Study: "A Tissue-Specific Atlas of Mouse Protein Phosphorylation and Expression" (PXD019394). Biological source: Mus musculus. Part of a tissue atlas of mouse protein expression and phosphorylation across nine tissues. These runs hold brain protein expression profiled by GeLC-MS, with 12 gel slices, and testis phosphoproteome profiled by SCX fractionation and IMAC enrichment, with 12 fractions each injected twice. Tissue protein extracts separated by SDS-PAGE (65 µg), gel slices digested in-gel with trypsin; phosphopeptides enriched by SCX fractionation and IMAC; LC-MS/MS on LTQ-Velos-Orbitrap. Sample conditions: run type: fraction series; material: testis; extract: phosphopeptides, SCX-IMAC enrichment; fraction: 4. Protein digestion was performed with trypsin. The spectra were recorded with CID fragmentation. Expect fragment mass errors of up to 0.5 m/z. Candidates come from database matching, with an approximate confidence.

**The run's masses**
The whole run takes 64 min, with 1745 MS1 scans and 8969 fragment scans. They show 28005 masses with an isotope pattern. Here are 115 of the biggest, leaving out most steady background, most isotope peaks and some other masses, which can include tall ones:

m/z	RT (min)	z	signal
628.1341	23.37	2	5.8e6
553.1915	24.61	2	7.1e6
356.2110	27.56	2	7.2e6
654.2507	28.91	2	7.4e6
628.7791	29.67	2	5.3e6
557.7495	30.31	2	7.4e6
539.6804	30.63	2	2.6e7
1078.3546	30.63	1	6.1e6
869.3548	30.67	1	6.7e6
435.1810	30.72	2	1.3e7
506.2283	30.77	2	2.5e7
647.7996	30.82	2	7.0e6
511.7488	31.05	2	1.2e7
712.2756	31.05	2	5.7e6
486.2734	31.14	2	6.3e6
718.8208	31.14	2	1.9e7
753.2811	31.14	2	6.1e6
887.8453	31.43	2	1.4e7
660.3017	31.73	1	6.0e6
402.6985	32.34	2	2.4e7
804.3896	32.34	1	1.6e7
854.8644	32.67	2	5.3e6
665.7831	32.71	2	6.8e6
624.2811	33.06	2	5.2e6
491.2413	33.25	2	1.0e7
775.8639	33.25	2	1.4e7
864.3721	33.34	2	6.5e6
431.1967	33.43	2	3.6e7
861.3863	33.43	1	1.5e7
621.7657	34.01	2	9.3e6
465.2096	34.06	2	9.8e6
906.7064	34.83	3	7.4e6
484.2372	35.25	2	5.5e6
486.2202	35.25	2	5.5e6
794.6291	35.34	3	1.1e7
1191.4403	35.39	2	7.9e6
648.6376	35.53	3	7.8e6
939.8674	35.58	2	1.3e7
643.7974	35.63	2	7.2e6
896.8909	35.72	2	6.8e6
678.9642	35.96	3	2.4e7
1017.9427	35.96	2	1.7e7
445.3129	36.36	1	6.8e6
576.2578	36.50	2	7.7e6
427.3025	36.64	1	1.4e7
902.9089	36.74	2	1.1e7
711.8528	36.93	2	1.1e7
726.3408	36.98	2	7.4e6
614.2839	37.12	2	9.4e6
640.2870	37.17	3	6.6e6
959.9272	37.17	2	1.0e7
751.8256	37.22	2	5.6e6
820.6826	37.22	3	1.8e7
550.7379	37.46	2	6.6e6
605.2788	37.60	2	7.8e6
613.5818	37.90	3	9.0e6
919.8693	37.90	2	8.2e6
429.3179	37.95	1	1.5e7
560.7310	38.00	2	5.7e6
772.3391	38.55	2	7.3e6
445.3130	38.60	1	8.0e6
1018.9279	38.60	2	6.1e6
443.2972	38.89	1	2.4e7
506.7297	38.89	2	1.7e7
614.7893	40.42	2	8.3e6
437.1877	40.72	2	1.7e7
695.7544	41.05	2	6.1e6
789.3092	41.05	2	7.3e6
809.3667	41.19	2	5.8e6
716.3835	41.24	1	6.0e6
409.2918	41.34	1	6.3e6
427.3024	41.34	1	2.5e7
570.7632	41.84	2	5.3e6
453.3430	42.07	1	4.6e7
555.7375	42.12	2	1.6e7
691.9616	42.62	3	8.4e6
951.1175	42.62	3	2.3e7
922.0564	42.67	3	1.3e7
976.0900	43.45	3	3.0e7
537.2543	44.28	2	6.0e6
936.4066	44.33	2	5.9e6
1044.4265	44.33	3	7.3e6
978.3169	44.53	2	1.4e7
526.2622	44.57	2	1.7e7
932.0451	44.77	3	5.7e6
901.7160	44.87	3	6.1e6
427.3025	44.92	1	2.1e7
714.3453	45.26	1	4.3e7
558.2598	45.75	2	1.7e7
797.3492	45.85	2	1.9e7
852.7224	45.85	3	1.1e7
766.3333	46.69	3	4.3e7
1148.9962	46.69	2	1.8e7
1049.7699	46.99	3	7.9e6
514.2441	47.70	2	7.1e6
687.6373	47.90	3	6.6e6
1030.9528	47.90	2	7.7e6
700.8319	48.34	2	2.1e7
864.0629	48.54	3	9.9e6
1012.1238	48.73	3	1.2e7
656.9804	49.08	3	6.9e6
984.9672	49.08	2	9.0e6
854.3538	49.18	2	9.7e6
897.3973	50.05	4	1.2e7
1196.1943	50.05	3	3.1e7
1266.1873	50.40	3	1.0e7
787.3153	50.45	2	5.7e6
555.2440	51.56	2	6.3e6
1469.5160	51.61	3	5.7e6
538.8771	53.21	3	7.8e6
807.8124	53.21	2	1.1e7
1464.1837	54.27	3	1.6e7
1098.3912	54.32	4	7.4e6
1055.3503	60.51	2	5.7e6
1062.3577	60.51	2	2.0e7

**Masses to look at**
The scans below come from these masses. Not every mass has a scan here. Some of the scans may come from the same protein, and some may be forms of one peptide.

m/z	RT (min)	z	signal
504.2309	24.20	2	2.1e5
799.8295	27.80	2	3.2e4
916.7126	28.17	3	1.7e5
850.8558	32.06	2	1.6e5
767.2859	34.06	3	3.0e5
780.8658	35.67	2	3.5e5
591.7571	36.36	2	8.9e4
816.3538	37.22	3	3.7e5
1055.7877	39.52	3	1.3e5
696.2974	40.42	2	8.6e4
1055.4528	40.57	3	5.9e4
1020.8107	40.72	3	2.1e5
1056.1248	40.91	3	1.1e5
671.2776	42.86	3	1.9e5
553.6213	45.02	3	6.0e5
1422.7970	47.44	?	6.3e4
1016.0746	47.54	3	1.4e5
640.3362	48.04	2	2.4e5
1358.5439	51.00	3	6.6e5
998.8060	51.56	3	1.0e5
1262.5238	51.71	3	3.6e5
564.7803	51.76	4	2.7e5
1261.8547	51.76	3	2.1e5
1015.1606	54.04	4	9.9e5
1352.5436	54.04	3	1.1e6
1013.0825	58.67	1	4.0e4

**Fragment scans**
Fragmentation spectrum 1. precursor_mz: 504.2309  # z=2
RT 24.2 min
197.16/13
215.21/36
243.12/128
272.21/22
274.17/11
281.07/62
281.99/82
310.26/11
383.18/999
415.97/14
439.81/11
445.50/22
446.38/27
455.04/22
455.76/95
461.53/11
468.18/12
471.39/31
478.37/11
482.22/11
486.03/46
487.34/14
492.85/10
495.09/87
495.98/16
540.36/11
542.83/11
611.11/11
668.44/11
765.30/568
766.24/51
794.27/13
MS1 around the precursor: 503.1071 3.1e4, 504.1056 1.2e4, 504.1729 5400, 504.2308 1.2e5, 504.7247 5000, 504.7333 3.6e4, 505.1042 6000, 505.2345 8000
Best hit: IEPGAST[Phospho]PR (55%); or IEPGAS[Phospho]TPR (45%)
Assignments, assuming the first:
- 383.18: y(7)++
- 765.30: y(7)+
- 243.12: b(2)+
- 495.09: precursor-H2O++
- 766.24: y(7)+ iso1
- 215.21: a(2)+
- 272.21: y(2)+
- 468.18: b(5)+

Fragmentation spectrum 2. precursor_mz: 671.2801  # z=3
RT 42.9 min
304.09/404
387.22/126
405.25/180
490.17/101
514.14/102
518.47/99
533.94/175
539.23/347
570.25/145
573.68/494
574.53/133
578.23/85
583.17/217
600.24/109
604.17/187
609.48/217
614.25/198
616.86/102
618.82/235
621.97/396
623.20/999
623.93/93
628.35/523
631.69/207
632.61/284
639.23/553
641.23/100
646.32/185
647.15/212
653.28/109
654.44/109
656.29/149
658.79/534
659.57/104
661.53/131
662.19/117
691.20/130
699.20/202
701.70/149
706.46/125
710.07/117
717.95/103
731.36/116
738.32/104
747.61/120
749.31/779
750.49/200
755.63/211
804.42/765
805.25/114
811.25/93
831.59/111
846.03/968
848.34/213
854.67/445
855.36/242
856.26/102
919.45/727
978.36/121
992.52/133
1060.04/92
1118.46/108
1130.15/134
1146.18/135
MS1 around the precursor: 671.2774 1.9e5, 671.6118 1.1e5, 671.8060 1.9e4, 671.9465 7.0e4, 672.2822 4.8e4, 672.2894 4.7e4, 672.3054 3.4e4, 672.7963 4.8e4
Best hit: KGS[Phospho]S[Phospho]GNASEVSVAC[Carbamidomethyl]LTER (40%); or KGS[Phospho]SGNAS[Phospho]EVSVAC[Carbamidomethyl]LTER (25%); or KGSS[Phospho]GNAS[Phospho]EVSVAC[Carbamidomethyl]LTER (25%)
Assignments, assuming the first:
- 623.20: b(12)-H2O++
- 846.03: b(16)-H2O++
- 749.31: y(6)+
- 804.42: b(15)++
- 919.45: b(17)++
- 658.79: b(13)-H2O++
- 854.67: b(16)++
- 304.09: y(2)+
- 539.23: b(10)++
- 618.82: b(13)-H3PO4++
- 583.17: b(12)-H3PO4++ or b(11)++
- 848.34: y(7)+
- 750.49: y(6)+ iso1
- 405.25: y(3)+
- 533.94: b(11)-H3PO4++
- 661.53: y(12)++
- 691.20: b(6)+
- 387.22: y(3)-H2O+
- 978.36: b(9)+
- 747.61: b(14)++
- 731.36: y(6)-H2O+

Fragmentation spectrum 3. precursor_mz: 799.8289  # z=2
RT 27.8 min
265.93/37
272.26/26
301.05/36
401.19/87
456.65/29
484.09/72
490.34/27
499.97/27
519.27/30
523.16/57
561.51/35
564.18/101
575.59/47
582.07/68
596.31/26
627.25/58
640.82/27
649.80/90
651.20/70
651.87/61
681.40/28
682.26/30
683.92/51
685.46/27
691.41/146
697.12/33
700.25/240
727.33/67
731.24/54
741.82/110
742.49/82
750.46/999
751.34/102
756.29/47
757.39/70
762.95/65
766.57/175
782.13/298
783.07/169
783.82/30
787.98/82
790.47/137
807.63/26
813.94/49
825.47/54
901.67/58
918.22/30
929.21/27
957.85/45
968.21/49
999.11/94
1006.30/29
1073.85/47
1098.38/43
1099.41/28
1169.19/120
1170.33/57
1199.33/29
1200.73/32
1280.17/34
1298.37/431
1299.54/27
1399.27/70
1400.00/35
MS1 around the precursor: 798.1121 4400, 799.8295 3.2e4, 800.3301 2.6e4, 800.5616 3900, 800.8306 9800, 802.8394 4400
Best hit: AQTPESC[Carbamidomethyl]GSVT[Phospho]PER (90%)
Assignments:
- 750.46: precursor-H3PO4++
- 1298.37: y(11)+
- 700.25: y(12)++
- 691.41: y(12)-H2O++
- 790.47: precursor-H2O++
- 564.18: y(4)-H2O+
- 999.11: b(10)-H2O+
- 649.80: y(11)++
- 401.19: y(3)+
- 484.09: y(4)-H3PO4+
- 651.20: y(12)-H3PO4++
- 582.07: y(4)+
- 727.33: y(7)-H3PO4+
- 968.21: y(8)-NH3+
- 756.29: b(7)-H2O+
- 301.05: b(3)+
- 918.22: b(9)+
- 1299.54: y(11)+ iso1
- 596.31: b(6)-H2O+

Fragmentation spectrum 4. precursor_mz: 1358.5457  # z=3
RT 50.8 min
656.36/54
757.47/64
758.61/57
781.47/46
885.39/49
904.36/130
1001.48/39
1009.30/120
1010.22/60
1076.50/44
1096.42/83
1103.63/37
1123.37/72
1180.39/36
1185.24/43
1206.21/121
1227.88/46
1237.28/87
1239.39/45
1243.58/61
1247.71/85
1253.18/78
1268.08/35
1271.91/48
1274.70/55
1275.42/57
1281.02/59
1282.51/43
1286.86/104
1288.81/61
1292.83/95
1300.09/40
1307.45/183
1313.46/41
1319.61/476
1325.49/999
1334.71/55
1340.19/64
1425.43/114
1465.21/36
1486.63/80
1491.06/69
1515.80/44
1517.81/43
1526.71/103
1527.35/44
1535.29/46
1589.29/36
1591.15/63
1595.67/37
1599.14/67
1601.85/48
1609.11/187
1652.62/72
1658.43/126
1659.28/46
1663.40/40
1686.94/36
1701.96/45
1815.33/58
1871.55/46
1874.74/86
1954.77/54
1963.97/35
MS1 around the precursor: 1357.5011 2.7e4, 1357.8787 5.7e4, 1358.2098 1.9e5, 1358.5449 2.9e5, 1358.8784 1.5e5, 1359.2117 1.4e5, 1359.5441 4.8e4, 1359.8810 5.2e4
Best hit: IDEPN[Deamidated]TPYHNMIGDDEDAYS[Phospho]DS[Phospho]EGNEVM[Oxidation]TPDILAK as its M+1 isotope (30%); or IDEPNTPYHNMIGDDEDAYS[Phospho]DS[Phospho]EGNEVM[Oxidation]TPDILAK as its M+2 isotope (20%); or IDEPNTPYHN[Deamidated]MIGDDEDAYS[Phospho]DS[Phospho]EGNEVM[Oxidation]TPDILAK as its M+1 isotope (10%); or IDEPNTPYHNMIGDDEDAY[Phospho]S[Phospho]DSEGNEVM[Oxidation]TPDILAK as its M+2 isotope (10%)
Assignments, assuming the first:
- 1325.49: precursor-H3PO4+++
- 904.36: y(8)+
- 1658.43: b(28)++
- 1009.30: y(18)-H3PO4++
- 1526.71: b(26)-H2O++
- 1237.28: b(21)++
- 1096.42: b(19)++
- 1486.63: b(26)-H3PO4++
- 1652.62: y(29)-H3PO4++
- 757.47: y(7)+
- 1815.33: b(31)++
- 656.36: y(6)+
- 1271.91: b(22)-H3PO4++
- 1701.96: y(29)++
- 1313.46: b(11)+
- 1963.97: b(34)++

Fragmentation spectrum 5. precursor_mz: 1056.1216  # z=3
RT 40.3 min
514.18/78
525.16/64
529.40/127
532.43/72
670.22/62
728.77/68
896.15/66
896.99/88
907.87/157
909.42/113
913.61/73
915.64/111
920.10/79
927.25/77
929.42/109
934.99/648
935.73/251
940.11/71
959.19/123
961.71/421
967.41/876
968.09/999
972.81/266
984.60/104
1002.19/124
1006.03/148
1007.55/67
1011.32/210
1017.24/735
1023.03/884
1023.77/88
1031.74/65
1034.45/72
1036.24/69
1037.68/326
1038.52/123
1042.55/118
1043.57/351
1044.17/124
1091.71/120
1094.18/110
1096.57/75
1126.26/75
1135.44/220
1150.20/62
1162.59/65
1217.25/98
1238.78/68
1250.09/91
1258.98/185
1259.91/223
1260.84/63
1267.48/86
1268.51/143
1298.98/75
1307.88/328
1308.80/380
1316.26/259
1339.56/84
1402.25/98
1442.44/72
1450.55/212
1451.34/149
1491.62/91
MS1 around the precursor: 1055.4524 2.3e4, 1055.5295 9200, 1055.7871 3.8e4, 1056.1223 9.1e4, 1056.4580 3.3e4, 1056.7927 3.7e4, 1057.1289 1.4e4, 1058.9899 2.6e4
Best hit: YTPTSPSYSPSS[Phospho]PEYTPASPKYS[Phospho]PTSPK as its M+2 isotope (10%); or YTPTSPSYSPSS[Phospho]PEYTPAS[Phospho]PKYSPTSPK as its M+2 isotope (10%); or YTPTSPSYSPS[Phospho]SPEYTPASPKYS[Phospho]PTSPK as its M+2 isotope (5%); or YTPTSPSYSPS[Phospho]SPEYTPAS[Phospho]PKYSPTSPK as its M+2 isotope (5%)
Assignments, assuming the first:
- 1023.03: precursor-H3PO4+++
- 967.41: y(26)+++
- 934.99: y(26)-H3PO4+++ or y(25)+++
- 961.71: b(17)++ or y(26)-H2O+++
- 1307.88: y(23)++
- 1259.91: y(22)++
- 1450.55: y(26)++
- 529.40: y(5)+
- 1042.55: y(18)++
- 915.64: y(16)++
- 984.60: b(9)+
- 1402.25: y(25)++
- 1339.56: y(12)+
- 670.22: y(12)++

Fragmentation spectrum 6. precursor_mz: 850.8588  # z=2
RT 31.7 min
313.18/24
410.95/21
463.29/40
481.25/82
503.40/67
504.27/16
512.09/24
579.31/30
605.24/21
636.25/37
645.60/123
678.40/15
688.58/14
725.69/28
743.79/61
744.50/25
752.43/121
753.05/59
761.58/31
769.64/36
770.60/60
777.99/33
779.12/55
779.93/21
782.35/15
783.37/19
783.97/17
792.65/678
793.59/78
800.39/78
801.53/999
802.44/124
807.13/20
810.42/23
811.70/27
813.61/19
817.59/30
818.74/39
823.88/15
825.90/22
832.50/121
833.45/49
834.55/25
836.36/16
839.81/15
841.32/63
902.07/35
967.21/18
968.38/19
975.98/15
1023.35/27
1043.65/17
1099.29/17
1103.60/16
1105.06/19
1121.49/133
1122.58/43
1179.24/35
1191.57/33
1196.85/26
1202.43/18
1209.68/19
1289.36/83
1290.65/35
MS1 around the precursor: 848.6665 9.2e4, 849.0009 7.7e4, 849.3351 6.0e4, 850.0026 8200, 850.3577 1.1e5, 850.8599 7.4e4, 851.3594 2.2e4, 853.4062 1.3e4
Best hit: unidentified

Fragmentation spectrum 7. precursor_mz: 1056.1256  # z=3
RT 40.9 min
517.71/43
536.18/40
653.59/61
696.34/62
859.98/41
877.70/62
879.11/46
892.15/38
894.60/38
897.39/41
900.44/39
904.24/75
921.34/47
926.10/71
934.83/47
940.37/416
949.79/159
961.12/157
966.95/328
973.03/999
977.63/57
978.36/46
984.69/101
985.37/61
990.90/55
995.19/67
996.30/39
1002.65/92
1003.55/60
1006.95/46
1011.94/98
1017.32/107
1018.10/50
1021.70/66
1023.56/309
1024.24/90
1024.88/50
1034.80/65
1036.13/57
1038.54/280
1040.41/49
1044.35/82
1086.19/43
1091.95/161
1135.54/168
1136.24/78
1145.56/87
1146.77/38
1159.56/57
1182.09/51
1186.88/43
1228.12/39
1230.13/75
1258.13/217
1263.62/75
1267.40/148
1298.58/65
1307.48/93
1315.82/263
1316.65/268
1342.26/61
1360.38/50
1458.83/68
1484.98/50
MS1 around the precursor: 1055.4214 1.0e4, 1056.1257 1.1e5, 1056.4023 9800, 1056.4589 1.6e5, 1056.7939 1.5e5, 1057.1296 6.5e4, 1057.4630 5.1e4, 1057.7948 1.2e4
Best hit: YSPTSPTYSPTSPKYS[Phospho]PTSPTYS[Phospho]PTSPK (45%); or YSPTSPTYSPTS[Phospho]PKYSPTSPTYS[Phospho]PTSPK (15%); or YSPTSPTYSPTSPKYSPTS[Phospho]PTYS[Phospho]PTSPK (15%)
Assignments, assuming the first:
- 973.03: y(26)+++
- 966.95: y(26)-H2O+++
- 1023.56: precursor-H3PO4+++
- 1135.54: y(20)++
- 1091.95: y(19)++
- 949.79: y(16)++
- 1267.40: y(22)++ or y(23)-H3PO4++
- 1011.94: b(18)++
- 1307.48: y(23)-H2O++ or y(23)-NH3++
- 1145.56: b(21)-H2O++
- 1458.83: y(26)++
- 696.34: y(6)+
- 1040.41: y(9)-NH3+
- 897.39: b(8)+
- 536.18: b(5)+
- 900.44: y(16)-H3PO4++

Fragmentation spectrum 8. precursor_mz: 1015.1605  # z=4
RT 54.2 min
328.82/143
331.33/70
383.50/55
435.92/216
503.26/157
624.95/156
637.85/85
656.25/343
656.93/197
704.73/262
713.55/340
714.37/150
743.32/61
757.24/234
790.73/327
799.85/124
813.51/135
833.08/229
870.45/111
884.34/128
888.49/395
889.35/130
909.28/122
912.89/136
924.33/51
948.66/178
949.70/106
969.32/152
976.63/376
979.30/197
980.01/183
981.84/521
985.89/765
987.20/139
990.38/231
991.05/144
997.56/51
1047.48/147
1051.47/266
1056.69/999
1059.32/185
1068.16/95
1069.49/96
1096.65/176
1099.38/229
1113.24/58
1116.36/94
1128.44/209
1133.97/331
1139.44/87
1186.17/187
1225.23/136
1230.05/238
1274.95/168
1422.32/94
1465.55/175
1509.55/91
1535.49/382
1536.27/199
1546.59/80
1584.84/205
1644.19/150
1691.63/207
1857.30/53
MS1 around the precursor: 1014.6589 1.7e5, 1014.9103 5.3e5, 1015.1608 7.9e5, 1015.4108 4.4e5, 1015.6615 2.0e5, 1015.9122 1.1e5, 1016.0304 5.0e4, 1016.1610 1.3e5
Best hit: IDEPNTPYHNMIGDDEDAYS[Phospho]DS[Phospho]EGNEVMTPDILAK as its M+2 isotope (60%); or IDEPNT[Phospho]PYHNMIGDDEDAYSDS[Phospho]EGNEVMTPDILAK as its M+2 isotope (15%)
Assignments, assuming the first:
- 888.49: y(8)+
- 1535.49: b(27)-H3PO4++ or b(26)++
- 656.25: y(6)+
- 713.55: b(12)++
- 1230.05: y(21)++
- 757.24: y(7)+
- 990.38: precursor-H3PO4++++
- 1691.63: b(29)-H2O++
- 1584.84: b(27)++
- 979.30: b(17)++
- 656.93: b(11)++
- 1465.55: b(13)-NH3+
- 328.82: y(6)++
- 987.20: y(9)+
- 889.35: y(8)+ iso1
- 884.34: y(16)-H3PO4++
- 870.45: y(8)-H2O+
- 1116.36: y(10)+
- 331.33: y(3)+
- 743.32: y(14)-H3PO4++
- 924.33: y(16)-H2O++

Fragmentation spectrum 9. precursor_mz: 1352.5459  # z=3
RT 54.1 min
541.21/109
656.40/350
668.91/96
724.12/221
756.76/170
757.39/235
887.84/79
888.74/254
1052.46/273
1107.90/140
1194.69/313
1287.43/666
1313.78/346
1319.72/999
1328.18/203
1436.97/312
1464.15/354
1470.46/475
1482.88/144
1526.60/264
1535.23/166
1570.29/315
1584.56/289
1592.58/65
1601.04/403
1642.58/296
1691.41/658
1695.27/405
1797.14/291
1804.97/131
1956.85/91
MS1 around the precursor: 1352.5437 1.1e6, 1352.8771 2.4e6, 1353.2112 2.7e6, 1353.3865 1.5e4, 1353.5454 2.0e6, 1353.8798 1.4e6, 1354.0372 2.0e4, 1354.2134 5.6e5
Best hit: IDEPNT[Phospho]PYHNMIGDDEDAYS[Phospho]DSEGNEVMTPDILAK (25%); or IDEPNTPYHNMIGDDEDAY[Phospho]S[Phospho]DSEGNEVMTPDILAK (5%); or IDEPNTPYHNMIGDDEDAYS[Phospho]DS[Phospho]EGNEVMTPDILAK (5%); or IDEPNT[Phospho]PY[Phospho]HNMIGDDEDAYSDSEGNEVMTPDILAK (5%)
Assignments, assuming the first:
- 1319.72: precursor-H3PO4+++
- 1287.43: y(12)+
- 1470.46: b(25)++
- 1695.27: y(30)-H3PO4++
- 1601.04: b(28)-H3PO4++
- 656.40: y(6)+
- 1584.56: b(27)++
- 888.74: y(8)+
- 757.39: y(7)+
- 1535.23: b(26)++
- 541.21: a(5)+ or y(5)-H2O+
- 887.84: b(15)-H2O++

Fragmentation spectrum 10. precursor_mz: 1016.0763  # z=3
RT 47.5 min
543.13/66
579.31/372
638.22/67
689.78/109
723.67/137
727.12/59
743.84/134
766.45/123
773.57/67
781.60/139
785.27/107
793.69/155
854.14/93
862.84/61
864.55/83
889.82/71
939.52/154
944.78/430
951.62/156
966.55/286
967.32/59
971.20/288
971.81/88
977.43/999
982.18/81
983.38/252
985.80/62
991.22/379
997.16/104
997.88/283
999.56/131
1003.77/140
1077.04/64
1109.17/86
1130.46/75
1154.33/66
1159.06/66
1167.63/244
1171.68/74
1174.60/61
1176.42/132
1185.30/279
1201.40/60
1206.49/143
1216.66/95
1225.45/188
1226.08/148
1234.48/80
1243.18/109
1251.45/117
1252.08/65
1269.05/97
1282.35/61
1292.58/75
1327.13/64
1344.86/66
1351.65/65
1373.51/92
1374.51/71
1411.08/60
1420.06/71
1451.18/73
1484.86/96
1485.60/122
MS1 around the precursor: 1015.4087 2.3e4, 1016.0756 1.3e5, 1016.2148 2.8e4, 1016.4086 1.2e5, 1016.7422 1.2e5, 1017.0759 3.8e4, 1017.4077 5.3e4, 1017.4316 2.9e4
Best hit: MES[Phospho]TEENEDRLATSS[Phospho]PEQSWPSTFK (50%); or MEST[Phospho]EENEDRLATSS[Phospho]PEQSWPSTFK (25%); or MES[Phospho]TEENEDRLATSSPEQS[Phospho]WPSTFK (5%)
Assignments, assuming the first:
- 579.31: y(5)+
- 983.38: precursor-H3PO4+++
- 1225.45: b(20)-H2O++
- 951.62: y(16)++
- 793.69: b(13)++
- 1206.49: y(10)+
- 781.60: y(13)++
- 1485.60: b(12)+
- 1373.51: y(11)+
- 864.55: y(15)-H2O++
- 1130.46: y(19)++
- 1374.51: y(11)+ iso1
- 638.22: y(11)-H3PO4++
- 1344.86: y(23)-H3PO4++

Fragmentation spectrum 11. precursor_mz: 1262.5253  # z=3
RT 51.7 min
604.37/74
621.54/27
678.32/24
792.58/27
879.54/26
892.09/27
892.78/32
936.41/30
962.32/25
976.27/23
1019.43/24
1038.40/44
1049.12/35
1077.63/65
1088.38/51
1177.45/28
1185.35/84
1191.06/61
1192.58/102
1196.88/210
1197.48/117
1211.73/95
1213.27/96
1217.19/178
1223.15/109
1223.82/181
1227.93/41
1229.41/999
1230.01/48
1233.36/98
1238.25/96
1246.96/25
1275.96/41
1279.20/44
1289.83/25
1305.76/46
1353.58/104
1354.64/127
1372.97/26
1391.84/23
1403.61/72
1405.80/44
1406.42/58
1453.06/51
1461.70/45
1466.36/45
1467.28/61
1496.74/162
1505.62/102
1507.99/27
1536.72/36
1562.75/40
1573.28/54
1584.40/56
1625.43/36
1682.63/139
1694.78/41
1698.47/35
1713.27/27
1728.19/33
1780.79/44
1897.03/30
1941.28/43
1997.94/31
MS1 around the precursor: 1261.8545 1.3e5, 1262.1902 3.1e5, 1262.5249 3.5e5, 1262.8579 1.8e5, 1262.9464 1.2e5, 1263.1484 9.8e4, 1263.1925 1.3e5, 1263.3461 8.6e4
Best hit: SADEC[Carbamidomethyl]DGGSTPRPPEDSLS[Phospho]GDS[Phospho]DVDTASTISLLSGK as its M+2 isotope (35%); or SADEC[Carbamidomethyl]DGGSTPRPPEDS[Phospho]LS[Phospho]GDSDVDTASTISLLSGK as its M+2 isotope (15%); or SADEC[Carbamidomethyl]DGGSTPRPPEDS[Phospho]LSGDS[Phospho]DVDTASTISLLSGK as its M+2 isotope (10%); or SADEC[Carbamidomethyl]DGGST[Phospho]PRPPEDS[Phospho]LSGDSDVDTASTISLLSGK as its M+2 isotope (5%)
Assignments, assuming the first:
- 1229.41: precursor-H3PO4+++
- 1496.74: y(28)++
- 1192.58: y(12)+
- 1233.36: b(12)+
- 1238.25: b(23)-H2O++ or b(23)-NH3++
- 604.37: y(6)+
- 1077.63: y(11)+
- 1453.06: y(27)++
- 1275.96: y(24)++
- 1698.47: b(33)-H3PO4++
- 1246.96: b(23)++
- 962.32: b(10)-H2O+
- 678.32: b(6)+

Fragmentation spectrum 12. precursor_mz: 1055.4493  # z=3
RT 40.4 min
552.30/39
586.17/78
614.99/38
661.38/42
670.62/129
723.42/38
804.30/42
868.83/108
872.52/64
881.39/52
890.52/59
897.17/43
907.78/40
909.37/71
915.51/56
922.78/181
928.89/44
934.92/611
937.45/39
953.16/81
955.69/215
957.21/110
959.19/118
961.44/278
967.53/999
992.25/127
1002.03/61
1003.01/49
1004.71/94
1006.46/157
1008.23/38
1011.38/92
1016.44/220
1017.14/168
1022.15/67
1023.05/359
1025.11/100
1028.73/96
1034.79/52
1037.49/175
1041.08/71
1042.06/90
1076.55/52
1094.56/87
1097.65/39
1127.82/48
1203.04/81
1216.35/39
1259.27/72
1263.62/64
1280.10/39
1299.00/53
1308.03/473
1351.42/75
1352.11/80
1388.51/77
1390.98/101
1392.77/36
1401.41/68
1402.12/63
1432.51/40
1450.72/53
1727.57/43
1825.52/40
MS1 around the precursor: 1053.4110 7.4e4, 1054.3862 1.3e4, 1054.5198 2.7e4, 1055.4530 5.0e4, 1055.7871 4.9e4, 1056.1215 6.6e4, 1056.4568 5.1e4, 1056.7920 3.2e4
Best hit: YTPTSPSYS[Phospho]PSSPEYTPAS[Phospho]PKYSPTSPK (15%); or YTPTSPSYS[Phospho]PSSPEYTPASPKYSPTS[Phospho]PK (10%); or YTPTSPSYS[Phospho]PSSPEYTPASPKYS[Phospho]PTSPK (10%); or YTPTSPSYSPSS[Phospho]PEYTPAS[Phospho]PKYSPTSPK (5%)
Assignments, assuming the first:
- 967.53: y(26)+++
- 934.92: y(26)-H3PO4+++ or y(25)+++
- 1308.03: y(23)++
- 1023.05: precursor-H3PO4+++
- 670.62: y(12)++
- 959.19: y(17)++
- 868.83: y(24)-H3PO4+++
- 1004.71: y(9)+
- 1042.06: y(19)-H2O++
- 953.16: b(17)-H2O++
- 1351.42: y(24)++
- 1259.27: y(23)-H3PO4++
- 872.52: y(23)+++
- 1002.03: y(19)-H3PO4++
- 890.52: y(8)-NH3+
- 915.51: y(16)++
- 1450.72: y(26)++
- 1432.51: b(13)+
- 1216.35: y(21)++

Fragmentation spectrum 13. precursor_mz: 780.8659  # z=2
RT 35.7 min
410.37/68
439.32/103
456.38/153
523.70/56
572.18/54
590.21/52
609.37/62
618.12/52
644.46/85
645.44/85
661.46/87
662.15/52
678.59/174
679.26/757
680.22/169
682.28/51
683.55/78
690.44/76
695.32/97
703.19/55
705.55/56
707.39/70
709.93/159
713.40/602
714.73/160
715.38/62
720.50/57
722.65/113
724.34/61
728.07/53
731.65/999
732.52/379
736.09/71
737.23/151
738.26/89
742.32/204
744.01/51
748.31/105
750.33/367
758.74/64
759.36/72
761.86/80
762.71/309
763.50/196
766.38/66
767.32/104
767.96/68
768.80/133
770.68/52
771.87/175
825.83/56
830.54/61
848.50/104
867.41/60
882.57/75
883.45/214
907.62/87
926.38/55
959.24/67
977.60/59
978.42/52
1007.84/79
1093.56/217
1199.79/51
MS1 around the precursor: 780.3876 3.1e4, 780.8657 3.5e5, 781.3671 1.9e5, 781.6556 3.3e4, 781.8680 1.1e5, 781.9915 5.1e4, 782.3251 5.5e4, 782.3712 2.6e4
Best hit: VSGGS[Phospho]PLVAPC[Carbamidomethyl]PSPR (65%); or VS[Phospho]GGSPLVAPC[Carbamidomethyl]PSPR (25%)
Assignments, assuming the first:
- 679.26: b(8)-H3PO4+ or y(13)-H2O++
- 713.40: y(6)+
- 750.33: b(9)-H3PO4+
- 1093.56: y(10)+
- 883.45: y(8)+
- 771.87: precursor-H2O++
- 456.38: y(4)+
- 722.65: y(14)-H2O++
- 848.50: b(9)+
- 439.32: y(4)-NH3+
- 695.32: y(6)-H2O+
- 759.36: b(8)-H2O+
- 766.38: y(7)-H2O+
- 830.54: b(9)-H2O+

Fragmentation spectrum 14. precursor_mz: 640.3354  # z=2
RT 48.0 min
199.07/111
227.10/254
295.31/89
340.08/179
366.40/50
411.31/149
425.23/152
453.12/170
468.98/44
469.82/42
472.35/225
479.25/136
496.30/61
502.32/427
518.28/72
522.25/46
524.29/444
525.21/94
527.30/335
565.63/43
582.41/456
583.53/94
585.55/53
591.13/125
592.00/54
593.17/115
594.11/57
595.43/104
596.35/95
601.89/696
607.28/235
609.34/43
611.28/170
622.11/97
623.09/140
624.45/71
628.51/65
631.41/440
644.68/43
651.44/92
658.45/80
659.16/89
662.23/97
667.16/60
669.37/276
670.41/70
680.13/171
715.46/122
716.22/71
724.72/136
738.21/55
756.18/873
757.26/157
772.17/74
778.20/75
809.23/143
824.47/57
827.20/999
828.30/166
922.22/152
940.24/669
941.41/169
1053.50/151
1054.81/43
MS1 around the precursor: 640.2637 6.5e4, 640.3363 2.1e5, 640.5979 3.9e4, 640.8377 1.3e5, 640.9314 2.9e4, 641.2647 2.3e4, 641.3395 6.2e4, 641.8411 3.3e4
Best hit: LLLLASS[Phospho]PTER (95%); or LLLLASSPT[Phospho]ER (5%)
Assignments, assuming the first:
- 827.20: y(7)+
- 756.18: y(6)+
- 940.24: y(8)+
- 524.29: b(5)+
- 631.41: precursor-H2O++
- 502.32: y(4)+
- 527.30: y(9)++
- 669.37: y(5)+
- 227.10: b(2)+
- 340.08: b(3)+
- 611.28: b(6)+
- 453.12: b(4)+
- 941.41: y(8)+ iso1
- 828.30: y(7)+ iso1
- 757.26: y(6)+ iso1
- 922.22: y(8)-H2O+
- 425.23: a(4)+
- 1053.50: y(9)+
- 809.23: y(7)-H2O+
- 593.17: b(6)-H2O+
- 199.07: a(2)+
- 525.21: b(5)+ iso1
- 778.20: b(7)+
- 670.41: y(5)+ iso1
- 496.30: a(5)+
- 594.11: b(6)-H2O+ iso1
- 738.21: y(6)-H2O+

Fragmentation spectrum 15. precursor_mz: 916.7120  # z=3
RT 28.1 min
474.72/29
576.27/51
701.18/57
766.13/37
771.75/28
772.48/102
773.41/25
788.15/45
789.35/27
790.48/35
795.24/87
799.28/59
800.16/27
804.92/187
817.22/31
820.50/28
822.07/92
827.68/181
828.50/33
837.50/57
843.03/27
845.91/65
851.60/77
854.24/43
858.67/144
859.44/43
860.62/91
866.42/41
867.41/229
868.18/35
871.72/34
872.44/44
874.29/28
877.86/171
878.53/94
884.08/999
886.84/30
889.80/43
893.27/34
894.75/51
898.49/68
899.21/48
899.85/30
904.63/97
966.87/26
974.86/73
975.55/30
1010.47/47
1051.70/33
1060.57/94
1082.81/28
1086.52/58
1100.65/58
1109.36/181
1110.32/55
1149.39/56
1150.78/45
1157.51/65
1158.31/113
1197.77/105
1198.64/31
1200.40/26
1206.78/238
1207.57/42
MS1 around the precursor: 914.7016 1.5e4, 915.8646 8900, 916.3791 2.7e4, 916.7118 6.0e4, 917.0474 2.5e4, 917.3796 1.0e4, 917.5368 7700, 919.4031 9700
Best hit: APS[Phospho]PPPTASNS[Phospho]SNSQSEKEDGAVSSR as its M+1 isotope (25%); or APS[Phospho]PPPTASNSSNSQS[Phospho]EKEDGAVSSR as its M+1 isotope (25%); or APS[Phospho]PPPTASNSSNS[Phospho]QSEKEDGAVSSR as its M+1 isotope (20%); or APS[Phospho]PPPTASNSS[Phospho]NSQSEKEDGAVSSR as its M+1 isotope (15%)
Assignments, assuming the first:
- 884.08: precursor-H3PO4+++
- 1206.78: y(23)++
- 804.92: y(23)+++
- 1109.36: y(21)++ or y(22)-H3PO4++
- 1158.31: y(22)++
- 1197.77: y(23)-H2O++
- 772.48: y(22)+++
- 1060.57: y(21)-H3PO4++ or y(10)-NH3+
- 860.62: y(24)+++
- 974.86: y(18)++
- 799.28: b(8)+
- 1086.52: b(20)++
- 576.27: y(6)+
- 1010.47: y(19)++
- 820.50: y(8)+
- 800.16: b(8)+ iso1

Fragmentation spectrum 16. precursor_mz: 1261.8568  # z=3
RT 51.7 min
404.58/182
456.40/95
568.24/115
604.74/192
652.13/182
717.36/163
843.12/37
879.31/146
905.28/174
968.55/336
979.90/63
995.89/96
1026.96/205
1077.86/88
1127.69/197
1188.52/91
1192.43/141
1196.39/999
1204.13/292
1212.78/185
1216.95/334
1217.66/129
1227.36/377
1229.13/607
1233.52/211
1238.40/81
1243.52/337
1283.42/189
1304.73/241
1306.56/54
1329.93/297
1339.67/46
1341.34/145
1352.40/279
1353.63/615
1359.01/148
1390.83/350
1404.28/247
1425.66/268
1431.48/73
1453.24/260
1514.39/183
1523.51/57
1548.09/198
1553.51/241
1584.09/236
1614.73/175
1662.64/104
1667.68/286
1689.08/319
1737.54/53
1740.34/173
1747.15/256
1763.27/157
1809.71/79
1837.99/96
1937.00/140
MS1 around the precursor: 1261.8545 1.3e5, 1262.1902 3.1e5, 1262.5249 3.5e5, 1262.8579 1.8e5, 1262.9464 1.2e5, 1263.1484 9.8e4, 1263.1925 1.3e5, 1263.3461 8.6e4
Best hit: SADEC[Carbamidomethyl]DGGSTPRPPEDS[Phospho]LSGDS[Phospho]DVDTASTISLLSGK (15%); or SADEC[Carbamidomethyl]DGGSTPRPPEDSLS[Phospho]GDS[Phospho]DVDTASTISLLSGK (15%); or SADEC[Carbamidomethyl]DGGSTPRPPEDS[Phospho]LS[Phospho]GDSDVDTASTISLLSGK (10%); or SADEC[Carbamidomethyl]DGGST[Phospho]PRPPEDSLSGDS[Phospho]DVDTASTISLLSGK (10%)
Assignments, assuming the first:
- 1229.13: precursor-H3PO4+++
- 1689.08: y(16)+
- 1453.24: y(27)++
- 1747.15: y(33)-H2O++ or b(33)++
- 604.74: y(6)+
- 404.58: y(4)+
- 717.36: b(7)-H2O+
- 879.31: b(9)+
- 1077.86: y(11)+
- 1238.40: b(23)-H2O++
- 1431.48: b(27)-H2O++

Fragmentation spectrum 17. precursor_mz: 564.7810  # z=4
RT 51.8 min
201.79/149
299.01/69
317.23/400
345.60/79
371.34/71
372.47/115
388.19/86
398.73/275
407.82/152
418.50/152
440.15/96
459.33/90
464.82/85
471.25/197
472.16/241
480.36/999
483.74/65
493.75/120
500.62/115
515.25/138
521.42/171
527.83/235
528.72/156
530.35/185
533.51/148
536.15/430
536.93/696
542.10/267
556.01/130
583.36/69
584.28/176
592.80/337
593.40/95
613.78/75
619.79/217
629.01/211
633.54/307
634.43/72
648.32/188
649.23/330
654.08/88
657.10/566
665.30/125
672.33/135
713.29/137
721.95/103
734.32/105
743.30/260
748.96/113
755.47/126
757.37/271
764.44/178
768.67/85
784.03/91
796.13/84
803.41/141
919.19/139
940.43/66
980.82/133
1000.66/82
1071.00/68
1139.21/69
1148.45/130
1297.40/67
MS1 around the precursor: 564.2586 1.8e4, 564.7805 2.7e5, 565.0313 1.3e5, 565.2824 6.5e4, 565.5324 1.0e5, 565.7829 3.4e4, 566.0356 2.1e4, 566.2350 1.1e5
Best hit: SSAAAAAAAAAEGALLPQT[Phospho]PPSPR (65%); or SSAAAAAAAAAEGALLPQTPPS[Phospho]PR (30%)
Assignments, assuming the first:
- 480.36: y(8)++
- 657.10: y(12)++
- 536.15: b(14)++
- 317.23: b(4)+
- 592.80: b(15)++
- 649.23: b(16)++
- 757.37: y(14)++
- 743.30: b(10)+
- 472.16: b(12)++
- 629.01: y(11)++
- 530.35: b(7)+
- 764.44: y(7)-H3PO4+
- 803.41: b(19)-H3PO4++
- 672.33: b(9)+
- 734.32: y(6)+
- 721.95: y(13)++
- 459.33: b(6)+
- 388.19: b(5)+
- 1000.66: b(13)+
- 299.01: b(4)-H2O+
- 583.36: b(8)-H2O+
- 940.43: b(21)-H2O++

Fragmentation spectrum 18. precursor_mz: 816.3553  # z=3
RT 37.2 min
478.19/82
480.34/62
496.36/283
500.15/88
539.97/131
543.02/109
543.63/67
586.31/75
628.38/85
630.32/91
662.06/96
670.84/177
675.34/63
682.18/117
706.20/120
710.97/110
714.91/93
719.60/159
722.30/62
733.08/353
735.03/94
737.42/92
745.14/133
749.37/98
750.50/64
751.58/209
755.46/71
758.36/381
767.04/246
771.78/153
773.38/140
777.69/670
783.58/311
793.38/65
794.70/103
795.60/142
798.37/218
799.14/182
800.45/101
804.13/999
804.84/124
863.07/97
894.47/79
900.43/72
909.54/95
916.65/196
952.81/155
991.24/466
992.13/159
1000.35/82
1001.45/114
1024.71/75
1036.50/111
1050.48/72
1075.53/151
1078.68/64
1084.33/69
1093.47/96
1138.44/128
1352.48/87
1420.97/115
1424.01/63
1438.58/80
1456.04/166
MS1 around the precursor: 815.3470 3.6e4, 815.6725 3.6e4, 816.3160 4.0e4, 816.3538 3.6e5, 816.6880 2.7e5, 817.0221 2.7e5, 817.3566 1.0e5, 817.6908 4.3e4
Best hit: YSPTS[Phospho]PKYS[Phospho]PTSPTYSPTTPK (60%); or YS[Phospho]PTSPKYS[Phospho]PTSPTYSPTTPK (15%); or YSPT[Phospho]SPKYS[Phospho]PTSPTYSPTTPK (5%)
Assignments, assuming the first:
- 804.13: y(14)++
- 777.69: b(13)++
- 991.24: y(9)+ or y(17)-H2O++
- 733.08: y(19)+++
- 783.58: precursor-H3PO4+++
- 496.36: y(9)++
- 916.65: y(16)++
- 952.81: b(16)++ or b(17)-H3PO4++
- 539.97: y(10)++
- 1001.45: b(17)++ or y(18)-H3PO4++
- 1093.47: b(19)-H2O++ or y(20)-H3PO4++
- 909.54: b(15)++
- 630.32: y(6)+
- 1000.35: y(17)++
- 1438.58: b(12)-H2O+
- 894.47: y(8)+
- 900.43: b(15)-H2O++
- 793.38: y(7)+
- 1078.68: y(10)+
- 722.30: y(13)++

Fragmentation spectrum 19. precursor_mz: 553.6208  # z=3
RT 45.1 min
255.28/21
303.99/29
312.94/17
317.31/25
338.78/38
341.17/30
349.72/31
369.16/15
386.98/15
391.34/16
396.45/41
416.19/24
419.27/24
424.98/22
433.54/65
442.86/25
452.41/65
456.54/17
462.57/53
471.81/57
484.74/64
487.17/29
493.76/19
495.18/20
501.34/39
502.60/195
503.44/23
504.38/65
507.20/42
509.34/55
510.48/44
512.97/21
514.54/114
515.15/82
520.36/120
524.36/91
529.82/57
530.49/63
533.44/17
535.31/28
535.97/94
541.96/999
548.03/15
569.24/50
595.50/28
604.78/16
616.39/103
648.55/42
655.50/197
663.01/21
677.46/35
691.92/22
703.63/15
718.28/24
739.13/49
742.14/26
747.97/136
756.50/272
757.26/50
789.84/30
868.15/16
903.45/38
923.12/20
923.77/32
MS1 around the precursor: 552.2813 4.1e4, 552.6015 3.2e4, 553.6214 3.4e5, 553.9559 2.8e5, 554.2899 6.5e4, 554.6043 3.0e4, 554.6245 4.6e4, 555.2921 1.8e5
Best hit: TQT[Phospho]PPLGQTPQLGLK (55%); or T[Phospho]QTPPLGQTPQLGLK (15%)
Assignments, assuming the first:
- 541.96: b(10)-H2O++
- 756.50: y(7)+
- 655.50: y(6)+
- 502.60: b(10)-H3PO4++ or b(9)++
- 747.97: b(14)-H2O++
- 507.20: b(5)-H3PO4+
- 903.45: b(8)+
- 677.46: b(7)-H3PO4+
- 317.31: y(3)+
- 442.86: y(8)++
- 718.28: b(6)+

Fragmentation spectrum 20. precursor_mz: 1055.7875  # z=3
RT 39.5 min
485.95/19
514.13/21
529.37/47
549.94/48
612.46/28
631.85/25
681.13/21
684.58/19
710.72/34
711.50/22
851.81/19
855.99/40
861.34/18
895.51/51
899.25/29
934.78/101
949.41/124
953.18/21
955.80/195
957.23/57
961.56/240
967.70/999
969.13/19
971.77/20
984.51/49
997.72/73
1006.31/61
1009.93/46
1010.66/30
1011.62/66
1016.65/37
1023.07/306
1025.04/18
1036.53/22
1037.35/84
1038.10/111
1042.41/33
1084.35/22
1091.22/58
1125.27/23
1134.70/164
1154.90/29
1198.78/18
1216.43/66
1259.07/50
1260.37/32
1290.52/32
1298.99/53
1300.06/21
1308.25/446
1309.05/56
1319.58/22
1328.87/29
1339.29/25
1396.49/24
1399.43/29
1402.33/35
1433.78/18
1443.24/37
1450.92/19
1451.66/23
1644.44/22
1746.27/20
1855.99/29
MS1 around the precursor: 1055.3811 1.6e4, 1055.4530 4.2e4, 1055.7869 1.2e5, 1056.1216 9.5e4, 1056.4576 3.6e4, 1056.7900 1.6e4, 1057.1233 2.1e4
Best hit: YTPTSPSYSPSSPEYTPAS[Phospho]PKYS[Phospho]PTSPK as its M+1 isotope (30%); or YTPTSPSYSPSSPEYT[Phospho]PASPKYS[Phospho]PTSPK as its M+1 isotope (25%); or YTPTSPSYSPSSPEYTPAS[Phospho]PKYSPTS[Phospho]PK as its M+1 isotope (5%); or YTPTSPSYSPSS[Phospho]PEYTPASPKYS[Phospho]PTSPK as its M+1 isotope (5%)
Assignments, assuming the first:
- 967.70: y(26)+++
- 1308.25: y(23)++
- 1023.07: precursor-H3PO4+++
- 961.56: y(26)-H2O+++
- 955.80: y(16)++
- 1134.70: y(20)++
- 934.78: y(26)-H3PO4+++ or y(25)+++
- 1091.22: y(19)++
- 1259.07: y(23)-H3PO4++
- 984.51: b(9)+
- 529.37: y(5)+

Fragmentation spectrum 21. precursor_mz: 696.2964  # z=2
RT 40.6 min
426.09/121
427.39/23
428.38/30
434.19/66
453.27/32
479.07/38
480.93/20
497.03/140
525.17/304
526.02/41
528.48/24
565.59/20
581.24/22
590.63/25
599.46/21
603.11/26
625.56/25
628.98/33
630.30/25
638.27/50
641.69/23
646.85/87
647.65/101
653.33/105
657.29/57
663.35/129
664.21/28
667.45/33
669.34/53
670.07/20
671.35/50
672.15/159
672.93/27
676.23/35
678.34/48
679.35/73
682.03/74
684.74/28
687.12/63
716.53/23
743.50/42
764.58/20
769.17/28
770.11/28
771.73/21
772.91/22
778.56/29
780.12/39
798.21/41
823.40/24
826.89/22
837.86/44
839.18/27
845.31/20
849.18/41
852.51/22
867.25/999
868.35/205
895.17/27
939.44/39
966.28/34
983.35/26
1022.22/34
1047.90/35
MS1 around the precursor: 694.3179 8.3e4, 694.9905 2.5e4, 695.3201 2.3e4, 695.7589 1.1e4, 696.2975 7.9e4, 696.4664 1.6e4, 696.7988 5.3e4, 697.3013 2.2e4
Best hit: FDYVPTDTT[Phospho]PR (98%)
Assignments:
- 867.25: y(7)+
- 525.17: b(4)+
- 672.15: y(6)-H3PO4+
- 497.03: a(4)+
- 426.09: b(3)+
- 647.65: precursor-H3PO4++
- 669.34: y(5)+
- 526.02: b(4)+ iso1
- 939.44: b(8)+
- 966.28: y(8)+
- 453.27: y(3)+

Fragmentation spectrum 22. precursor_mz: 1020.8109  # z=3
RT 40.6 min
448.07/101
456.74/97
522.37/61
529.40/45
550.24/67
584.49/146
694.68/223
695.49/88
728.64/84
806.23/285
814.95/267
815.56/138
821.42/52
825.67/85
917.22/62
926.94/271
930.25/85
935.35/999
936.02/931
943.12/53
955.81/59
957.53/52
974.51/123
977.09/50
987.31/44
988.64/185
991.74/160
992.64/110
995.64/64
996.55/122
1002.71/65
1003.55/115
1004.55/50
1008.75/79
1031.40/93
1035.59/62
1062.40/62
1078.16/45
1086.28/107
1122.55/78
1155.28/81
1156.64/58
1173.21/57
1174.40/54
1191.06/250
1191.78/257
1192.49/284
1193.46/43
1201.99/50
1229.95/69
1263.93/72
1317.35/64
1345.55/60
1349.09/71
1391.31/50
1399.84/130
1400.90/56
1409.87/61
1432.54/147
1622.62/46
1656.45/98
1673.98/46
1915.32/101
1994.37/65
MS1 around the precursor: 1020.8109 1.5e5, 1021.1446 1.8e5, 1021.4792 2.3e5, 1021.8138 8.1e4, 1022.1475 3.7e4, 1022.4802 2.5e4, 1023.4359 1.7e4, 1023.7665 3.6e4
Best hit: TNLTSQSSATSLPGSPGSPGSPGS[Phospho]PGSPGSVPK (55%); or TNLTSQSSATSLPGSPGSPGS[Phospho]PGSPGSPGSVPK (25%); or TNLTSQSSATSLPGSPGSPGSPGSPGS[Phospho]PGSVPK (10%)
Assignments, assuming the first:
- 935.35: y(21)++
- 806.23: y(18)-H2O++
- 814.95: y(18)++
- 1191.78: b(12)+
- 694.68: y(15)++
- 988.64: precursor-H3PO4+++
- 991.74: b(10)+
- 584.49: y(6)+
- 974.51: b(10)-NH3+ or y(10)-H2O+
- 1086.28: y(24)++
- 448.07: y(10)-H3PO4++
- 1915.32: b(21)+
- 825.67: y(9)+
- 728.64: y(8)+
- 1263.93: y(28)-H2O++
- 943.12: y(22)-H3PO4++
- 1673.98: b(18)+

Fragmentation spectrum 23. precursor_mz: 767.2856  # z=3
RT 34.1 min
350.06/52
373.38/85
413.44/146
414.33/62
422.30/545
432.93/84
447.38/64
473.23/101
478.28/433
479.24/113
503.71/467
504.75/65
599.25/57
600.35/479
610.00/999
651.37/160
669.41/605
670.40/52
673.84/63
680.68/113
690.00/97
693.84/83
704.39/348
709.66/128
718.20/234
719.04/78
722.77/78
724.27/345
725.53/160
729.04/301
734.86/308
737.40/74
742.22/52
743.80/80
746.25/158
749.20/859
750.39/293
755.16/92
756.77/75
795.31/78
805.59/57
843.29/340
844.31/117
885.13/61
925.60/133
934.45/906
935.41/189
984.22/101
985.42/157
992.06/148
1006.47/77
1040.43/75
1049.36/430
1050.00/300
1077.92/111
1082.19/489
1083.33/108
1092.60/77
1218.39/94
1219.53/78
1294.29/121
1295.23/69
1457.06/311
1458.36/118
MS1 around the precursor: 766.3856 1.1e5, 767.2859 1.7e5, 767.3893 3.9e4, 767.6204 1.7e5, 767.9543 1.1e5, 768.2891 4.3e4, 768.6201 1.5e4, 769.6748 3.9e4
Best hit: AMDDPC[Carbamidomethyl]S[Phospho]PQPDYPST[Phospho]PPHK (65%); or AMDDPC[Carbamidomethyl]S[Phospho]PQPDYPS[Phospho]TPPHK (30%)
Assignments, assuming the first:
- 610.00: y(10)++
- 934.45: y(15)++
- 422.30: y(7)++
- 1082.19: b(9)+
- 503.71: y(8)++
- 478.28: y(4)+
- 1049.36: y(17)++
- 843.29: y(7)+
- 734.86: precursor-H3PO4+++
- 729.04: b(12)++ or b(13)-H3PO4++
- 746.25: y(6)+
- 992.06: y(16)++
- 1294.29: b(11)+
- 844.31: y(7)+ iso1
- 680.68: b(12)-H3PO4++
- 479.24: y(4)+ iso1
- 1083.33: b(9)+ iso1
- 984.22: b(9)-H3PO4+
- 690.00: b(6)+
- 1218.39: y(10)+
- 373.38: y(7)-H3PO4++ or y(6)++
- 432.93: b(4)+
- 743.80: y(18)+++
- 722.77: y(12)++
- 1219.53: y(10)+ iso1
- 1006.47: y(8)+
- 1040.43: y(17)-H2O++
- 756.77: y(13)-H3PO4++
- 1295.23: b(11)+ iso1
- 805.59: y(13)++

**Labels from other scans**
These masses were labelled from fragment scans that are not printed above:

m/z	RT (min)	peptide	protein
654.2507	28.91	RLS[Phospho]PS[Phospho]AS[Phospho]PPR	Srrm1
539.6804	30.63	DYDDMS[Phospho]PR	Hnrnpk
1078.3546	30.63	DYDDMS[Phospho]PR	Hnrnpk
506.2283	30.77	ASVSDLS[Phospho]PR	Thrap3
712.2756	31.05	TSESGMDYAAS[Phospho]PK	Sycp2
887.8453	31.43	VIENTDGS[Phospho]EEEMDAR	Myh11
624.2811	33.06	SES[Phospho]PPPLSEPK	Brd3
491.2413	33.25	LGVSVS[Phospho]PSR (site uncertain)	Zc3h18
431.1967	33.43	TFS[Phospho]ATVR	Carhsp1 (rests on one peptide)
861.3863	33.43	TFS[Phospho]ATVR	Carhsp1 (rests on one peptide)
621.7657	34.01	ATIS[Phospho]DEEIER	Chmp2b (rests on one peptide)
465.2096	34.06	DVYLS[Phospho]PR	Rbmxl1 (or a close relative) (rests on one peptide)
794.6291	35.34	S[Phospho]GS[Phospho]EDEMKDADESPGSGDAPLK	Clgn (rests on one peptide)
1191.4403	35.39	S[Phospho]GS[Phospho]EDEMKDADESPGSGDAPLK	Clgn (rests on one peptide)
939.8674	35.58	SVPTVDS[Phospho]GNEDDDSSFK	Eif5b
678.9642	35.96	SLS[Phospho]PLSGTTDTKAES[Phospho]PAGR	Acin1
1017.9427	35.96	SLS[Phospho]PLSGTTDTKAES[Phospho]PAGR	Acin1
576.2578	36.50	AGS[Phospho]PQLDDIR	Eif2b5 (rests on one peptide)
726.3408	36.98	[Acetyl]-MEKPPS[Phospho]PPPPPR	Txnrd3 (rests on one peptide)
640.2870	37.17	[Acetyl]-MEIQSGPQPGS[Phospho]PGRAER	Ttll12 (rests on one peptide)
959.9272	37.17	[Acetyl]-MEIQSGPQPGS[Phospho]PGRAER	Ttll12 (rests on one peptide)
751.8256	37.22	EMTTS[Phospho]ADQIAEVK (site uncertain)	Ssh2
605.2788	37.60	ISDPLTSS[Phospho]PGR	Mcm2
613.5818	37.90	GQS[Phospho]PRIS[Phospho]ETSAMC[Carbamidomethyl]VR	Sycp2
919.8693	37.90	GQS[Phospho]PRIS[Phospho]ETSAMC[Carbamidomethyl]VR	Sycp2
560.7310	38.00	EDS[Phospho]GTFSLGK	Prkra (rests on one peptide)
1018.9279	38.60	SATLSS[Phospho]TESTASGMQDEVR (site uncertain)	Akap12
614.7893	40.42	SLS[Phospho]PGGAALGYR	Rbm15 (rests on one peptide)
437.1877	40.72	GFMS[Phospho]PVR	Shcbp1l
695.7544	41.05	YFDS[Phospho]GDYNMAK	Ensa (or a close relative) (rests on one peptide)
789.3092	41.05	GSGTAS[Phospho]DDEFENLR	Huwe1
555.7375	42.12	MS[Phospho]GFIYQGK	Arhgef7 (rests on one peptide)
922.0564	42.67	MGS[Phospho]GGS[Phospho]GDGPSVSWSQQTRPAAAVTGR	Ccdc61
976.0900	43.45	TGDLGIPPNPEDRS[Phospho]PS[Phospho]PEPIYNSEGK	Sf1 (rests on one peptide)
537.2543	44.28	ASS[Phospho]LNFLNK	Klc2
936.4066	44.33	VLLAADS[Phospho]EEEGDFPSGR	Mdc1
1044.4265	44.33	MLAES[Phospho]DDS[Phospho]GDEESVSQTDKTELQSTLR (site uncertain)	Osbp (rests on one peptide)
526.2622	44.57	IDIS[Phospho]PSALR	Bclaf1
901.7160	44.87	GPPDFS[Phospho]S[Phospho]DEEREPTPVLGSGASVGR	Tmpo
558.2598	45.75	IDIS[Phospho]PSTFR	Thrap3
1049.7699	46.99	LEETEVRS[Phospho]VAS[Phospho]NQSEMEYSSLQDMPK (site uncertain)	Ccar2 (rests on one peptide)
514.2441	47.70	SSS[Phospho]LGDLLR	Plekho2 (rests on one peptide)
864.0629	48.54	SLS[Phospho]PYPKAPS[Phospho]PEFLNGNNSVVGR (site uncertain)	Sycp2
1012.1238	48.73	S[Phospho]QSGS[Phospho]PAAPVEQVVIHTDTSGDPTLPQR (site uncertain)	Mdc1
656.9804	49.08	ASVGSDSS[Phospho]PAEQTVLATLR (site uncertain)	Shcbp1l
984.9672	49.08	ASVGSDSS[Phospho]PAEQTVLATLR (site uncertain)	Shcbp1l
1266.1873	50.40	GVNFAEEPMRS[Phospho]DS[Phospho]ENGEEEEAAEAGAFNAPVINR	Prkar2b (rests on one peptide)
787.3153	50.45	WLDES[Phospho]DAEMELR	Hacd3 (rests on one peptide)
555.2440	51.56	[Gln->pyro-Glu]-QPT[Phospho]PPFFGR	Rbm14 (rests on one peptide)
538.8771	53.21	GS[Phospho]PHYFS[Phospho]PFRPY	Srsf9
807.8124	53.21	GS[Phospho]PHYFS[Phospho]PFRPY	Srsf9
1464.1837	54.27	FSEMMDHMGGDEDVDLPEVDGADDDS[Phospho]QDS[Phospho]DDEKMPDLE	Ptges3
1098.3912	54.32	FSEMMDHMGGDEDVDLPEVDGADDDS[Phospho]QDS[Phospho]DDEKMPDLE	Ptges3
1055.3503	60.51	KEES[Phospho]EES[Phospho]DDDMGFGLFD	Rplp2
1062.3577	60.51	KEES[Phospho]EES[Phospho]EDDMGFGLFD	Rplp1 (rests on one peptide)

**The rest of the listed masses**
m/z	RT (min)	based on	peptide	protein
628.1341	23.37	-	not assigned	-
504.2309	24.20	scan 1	IEPGAST[Phospho]PR (site uncertain)	Ralgps2
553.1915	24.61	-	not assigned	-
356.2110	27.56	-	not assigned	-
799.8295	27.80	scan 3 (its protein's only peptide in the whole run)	AQTPESC[Carbamidomethyl]GSVT[Phospho]PER	Filip1l (rests on one peptide)
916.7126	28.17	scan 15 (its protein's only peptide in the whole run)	APS[Phospho]PPPTASNS[Phospho]SNSQSEKEDGAVSSR as its M+1 isotope (site uncertain)	Mier1 (rests on one peptide)
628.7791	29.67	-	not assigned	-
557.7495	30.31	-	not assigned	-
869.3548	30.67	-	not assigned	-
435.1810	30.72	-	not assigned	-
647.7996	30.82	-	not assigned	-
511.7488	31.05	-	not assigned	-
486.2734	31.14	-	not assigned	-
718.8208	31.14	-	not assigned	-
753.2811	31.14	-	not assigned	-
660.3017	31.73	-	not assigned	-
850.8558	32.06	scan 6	not assigned	-
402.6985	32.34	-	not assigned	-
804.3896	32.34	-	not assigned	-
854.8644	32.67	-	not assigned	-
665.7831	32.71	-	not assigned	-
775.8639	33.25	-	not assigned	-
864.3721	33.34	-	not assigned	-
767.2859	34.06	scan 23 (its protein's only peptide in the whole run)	AMDDPC[Carbamidomethyl]S[Phospho]PQPDYPST[Phospho]PPHK (site uncertain)	Wee1 (rests on one peptide)
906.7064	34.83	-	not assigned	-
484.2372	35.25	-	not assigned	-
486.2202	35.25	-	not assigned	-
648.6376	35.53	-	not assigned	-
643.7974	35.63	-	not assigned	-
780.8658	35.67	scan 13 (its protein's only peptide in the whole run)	VSGGS[Phospho]PLVAPC[Carbamidomethyl]PSPR (site uncertain)	Setd6 (rests on one peptide)
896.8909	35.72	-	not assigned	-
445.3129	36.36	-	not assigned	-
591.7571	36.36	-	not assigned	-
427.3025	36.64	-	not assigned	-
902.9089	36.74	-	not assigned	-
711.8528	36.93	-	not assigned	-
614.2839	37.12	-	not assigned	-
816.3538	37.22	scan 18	YSPTS[Phospho]PKYS[Phospho]PTSPTYSPTTPK (site uncertain)	Polr2a
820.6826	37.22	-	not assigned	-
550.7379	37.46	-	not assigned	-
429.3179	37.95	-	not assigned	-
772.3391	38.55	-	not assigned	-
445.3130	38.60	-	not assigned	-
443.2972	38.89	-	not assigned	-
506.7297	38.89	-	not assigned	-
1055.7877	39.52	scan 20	YTPTSPSYSPSSPEYTPAS[Phospho]PKYS[Phospho]PTSPK as its M+1 isotope (only a guess)	Polr2a, if the peptide is right
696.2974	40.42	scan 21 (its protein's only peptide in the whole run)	FDYVPTDTT[Phospho]PR	Morc2a (rests on one peptide)
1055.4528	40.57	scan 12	YTPTSPSYS[Phospho]PSSPEYTPAS[Phospho]PKYSPTSPK (only a guess)	Polr2a, if the peptide is right
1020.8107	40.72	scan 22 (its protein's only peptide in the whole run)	TNLTSQSSATSLPGSPGSPGSPGS[Phospho]PGSPGSVPK (site uncertain)	Ppp4r3a (rests on one peptide)
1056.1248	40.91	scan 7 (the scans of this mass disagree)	YSPTSPTYSPTSPKYS[Phospho]PTSPTYS[Phospho]PTSPK (only a guess)	Polr2a, if the peptide is right
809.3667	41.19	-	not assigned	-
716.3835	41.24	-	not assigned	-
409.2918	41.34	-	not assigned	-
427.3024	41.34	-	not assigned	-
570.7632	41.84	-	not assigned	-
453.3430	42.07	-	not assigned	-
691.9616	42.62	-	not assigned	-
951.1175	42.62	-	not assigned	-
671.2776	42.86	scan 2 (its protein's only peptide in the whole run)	KGS[Phospho]S[Phospho]GNASEVSVAC[Carbamidomethyl]LTER (site uncertain)	Specc1l (rests on one peptide)
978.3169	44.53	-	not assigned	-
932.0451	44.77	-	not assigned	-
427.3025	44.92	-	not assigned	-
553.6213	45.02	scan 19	TQT[Phospho]PPLGQTPQLGLK (uncertain)	Eif4g2, if the peptide is right
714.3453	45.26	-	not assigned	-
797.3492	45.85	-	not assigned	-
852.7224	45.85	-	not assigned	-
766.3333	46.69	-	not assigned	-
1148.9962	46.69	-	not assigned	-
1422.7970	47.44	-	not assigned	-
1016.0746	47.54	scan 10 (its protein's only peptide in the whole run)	MES[Phospho]TEENEDRLATSS[Phospho]PEQSWPSTFK (only a guess)	Pml, if the peptide is right (rests on one peptide)
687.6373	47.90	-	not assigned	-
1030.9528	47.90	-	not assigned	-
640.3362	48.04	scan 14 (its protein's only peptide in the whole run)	LLLLASS[Phospho]PTER (site uncertain)	Arhgap29 (rests on one peptide)
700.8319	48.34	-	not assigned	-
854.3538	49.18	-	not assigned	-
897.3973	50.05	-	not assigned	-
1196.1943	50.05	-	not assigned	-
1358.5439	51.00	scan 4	IDEPN[Deamidated]TPYHNMIGDDEDAYS[Phospho]DS[Phospho]EGNEVM[Oxidation]TPDILAK as its M+1 isotope (only a guess)	Ppp1r2, if the peptide is right
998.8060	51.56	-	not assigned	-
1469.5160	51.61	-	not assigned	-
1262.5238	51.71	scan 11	SADEC[Carbamidomethyl]DGGSTPRPPEDSLS[Phospho]GDS[Phospho]DVDTASTISLLSGK as its M+2 isotope (only a guess)	Cep170b, if the peptide is right
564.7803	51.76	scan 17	SSAAAAAAAAAEGALLPQT[Phospho]PPSPR (site uncertain)	Ralgps2
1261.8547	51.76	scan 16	SADEC[Carbamidomethyl]DGGSTPRPPEDS[Phospho]LSGDS[Phospho]DVDTASTISLLSGK (only a guess)	Cep170b, if the peptide is right
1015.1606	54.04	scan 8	IDEPNTPYHNMIGDDEDAYS[Phospho]DS[Phospho]EGNEVMTPDILAK as its M+2 isotope (uncertain)	Ppp1r2, if the peptide is right
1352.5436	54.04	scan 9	IDEPNT[Phospho]PYHNMIGDDEDAYS[Phospho]DSEGNEVMTPDILAK (only a guess)	Ppp1r2, if the peptide is right
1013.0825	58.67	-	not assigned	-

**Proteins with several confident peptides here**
- Scans 1 and 17: 2 peptides of Ras-specific guanine nucleotide-releasing factor RalGPS2 (Ralgps2, Q9ERD6). These scans cover residues 284-292 and 315-338 of its 590 residues.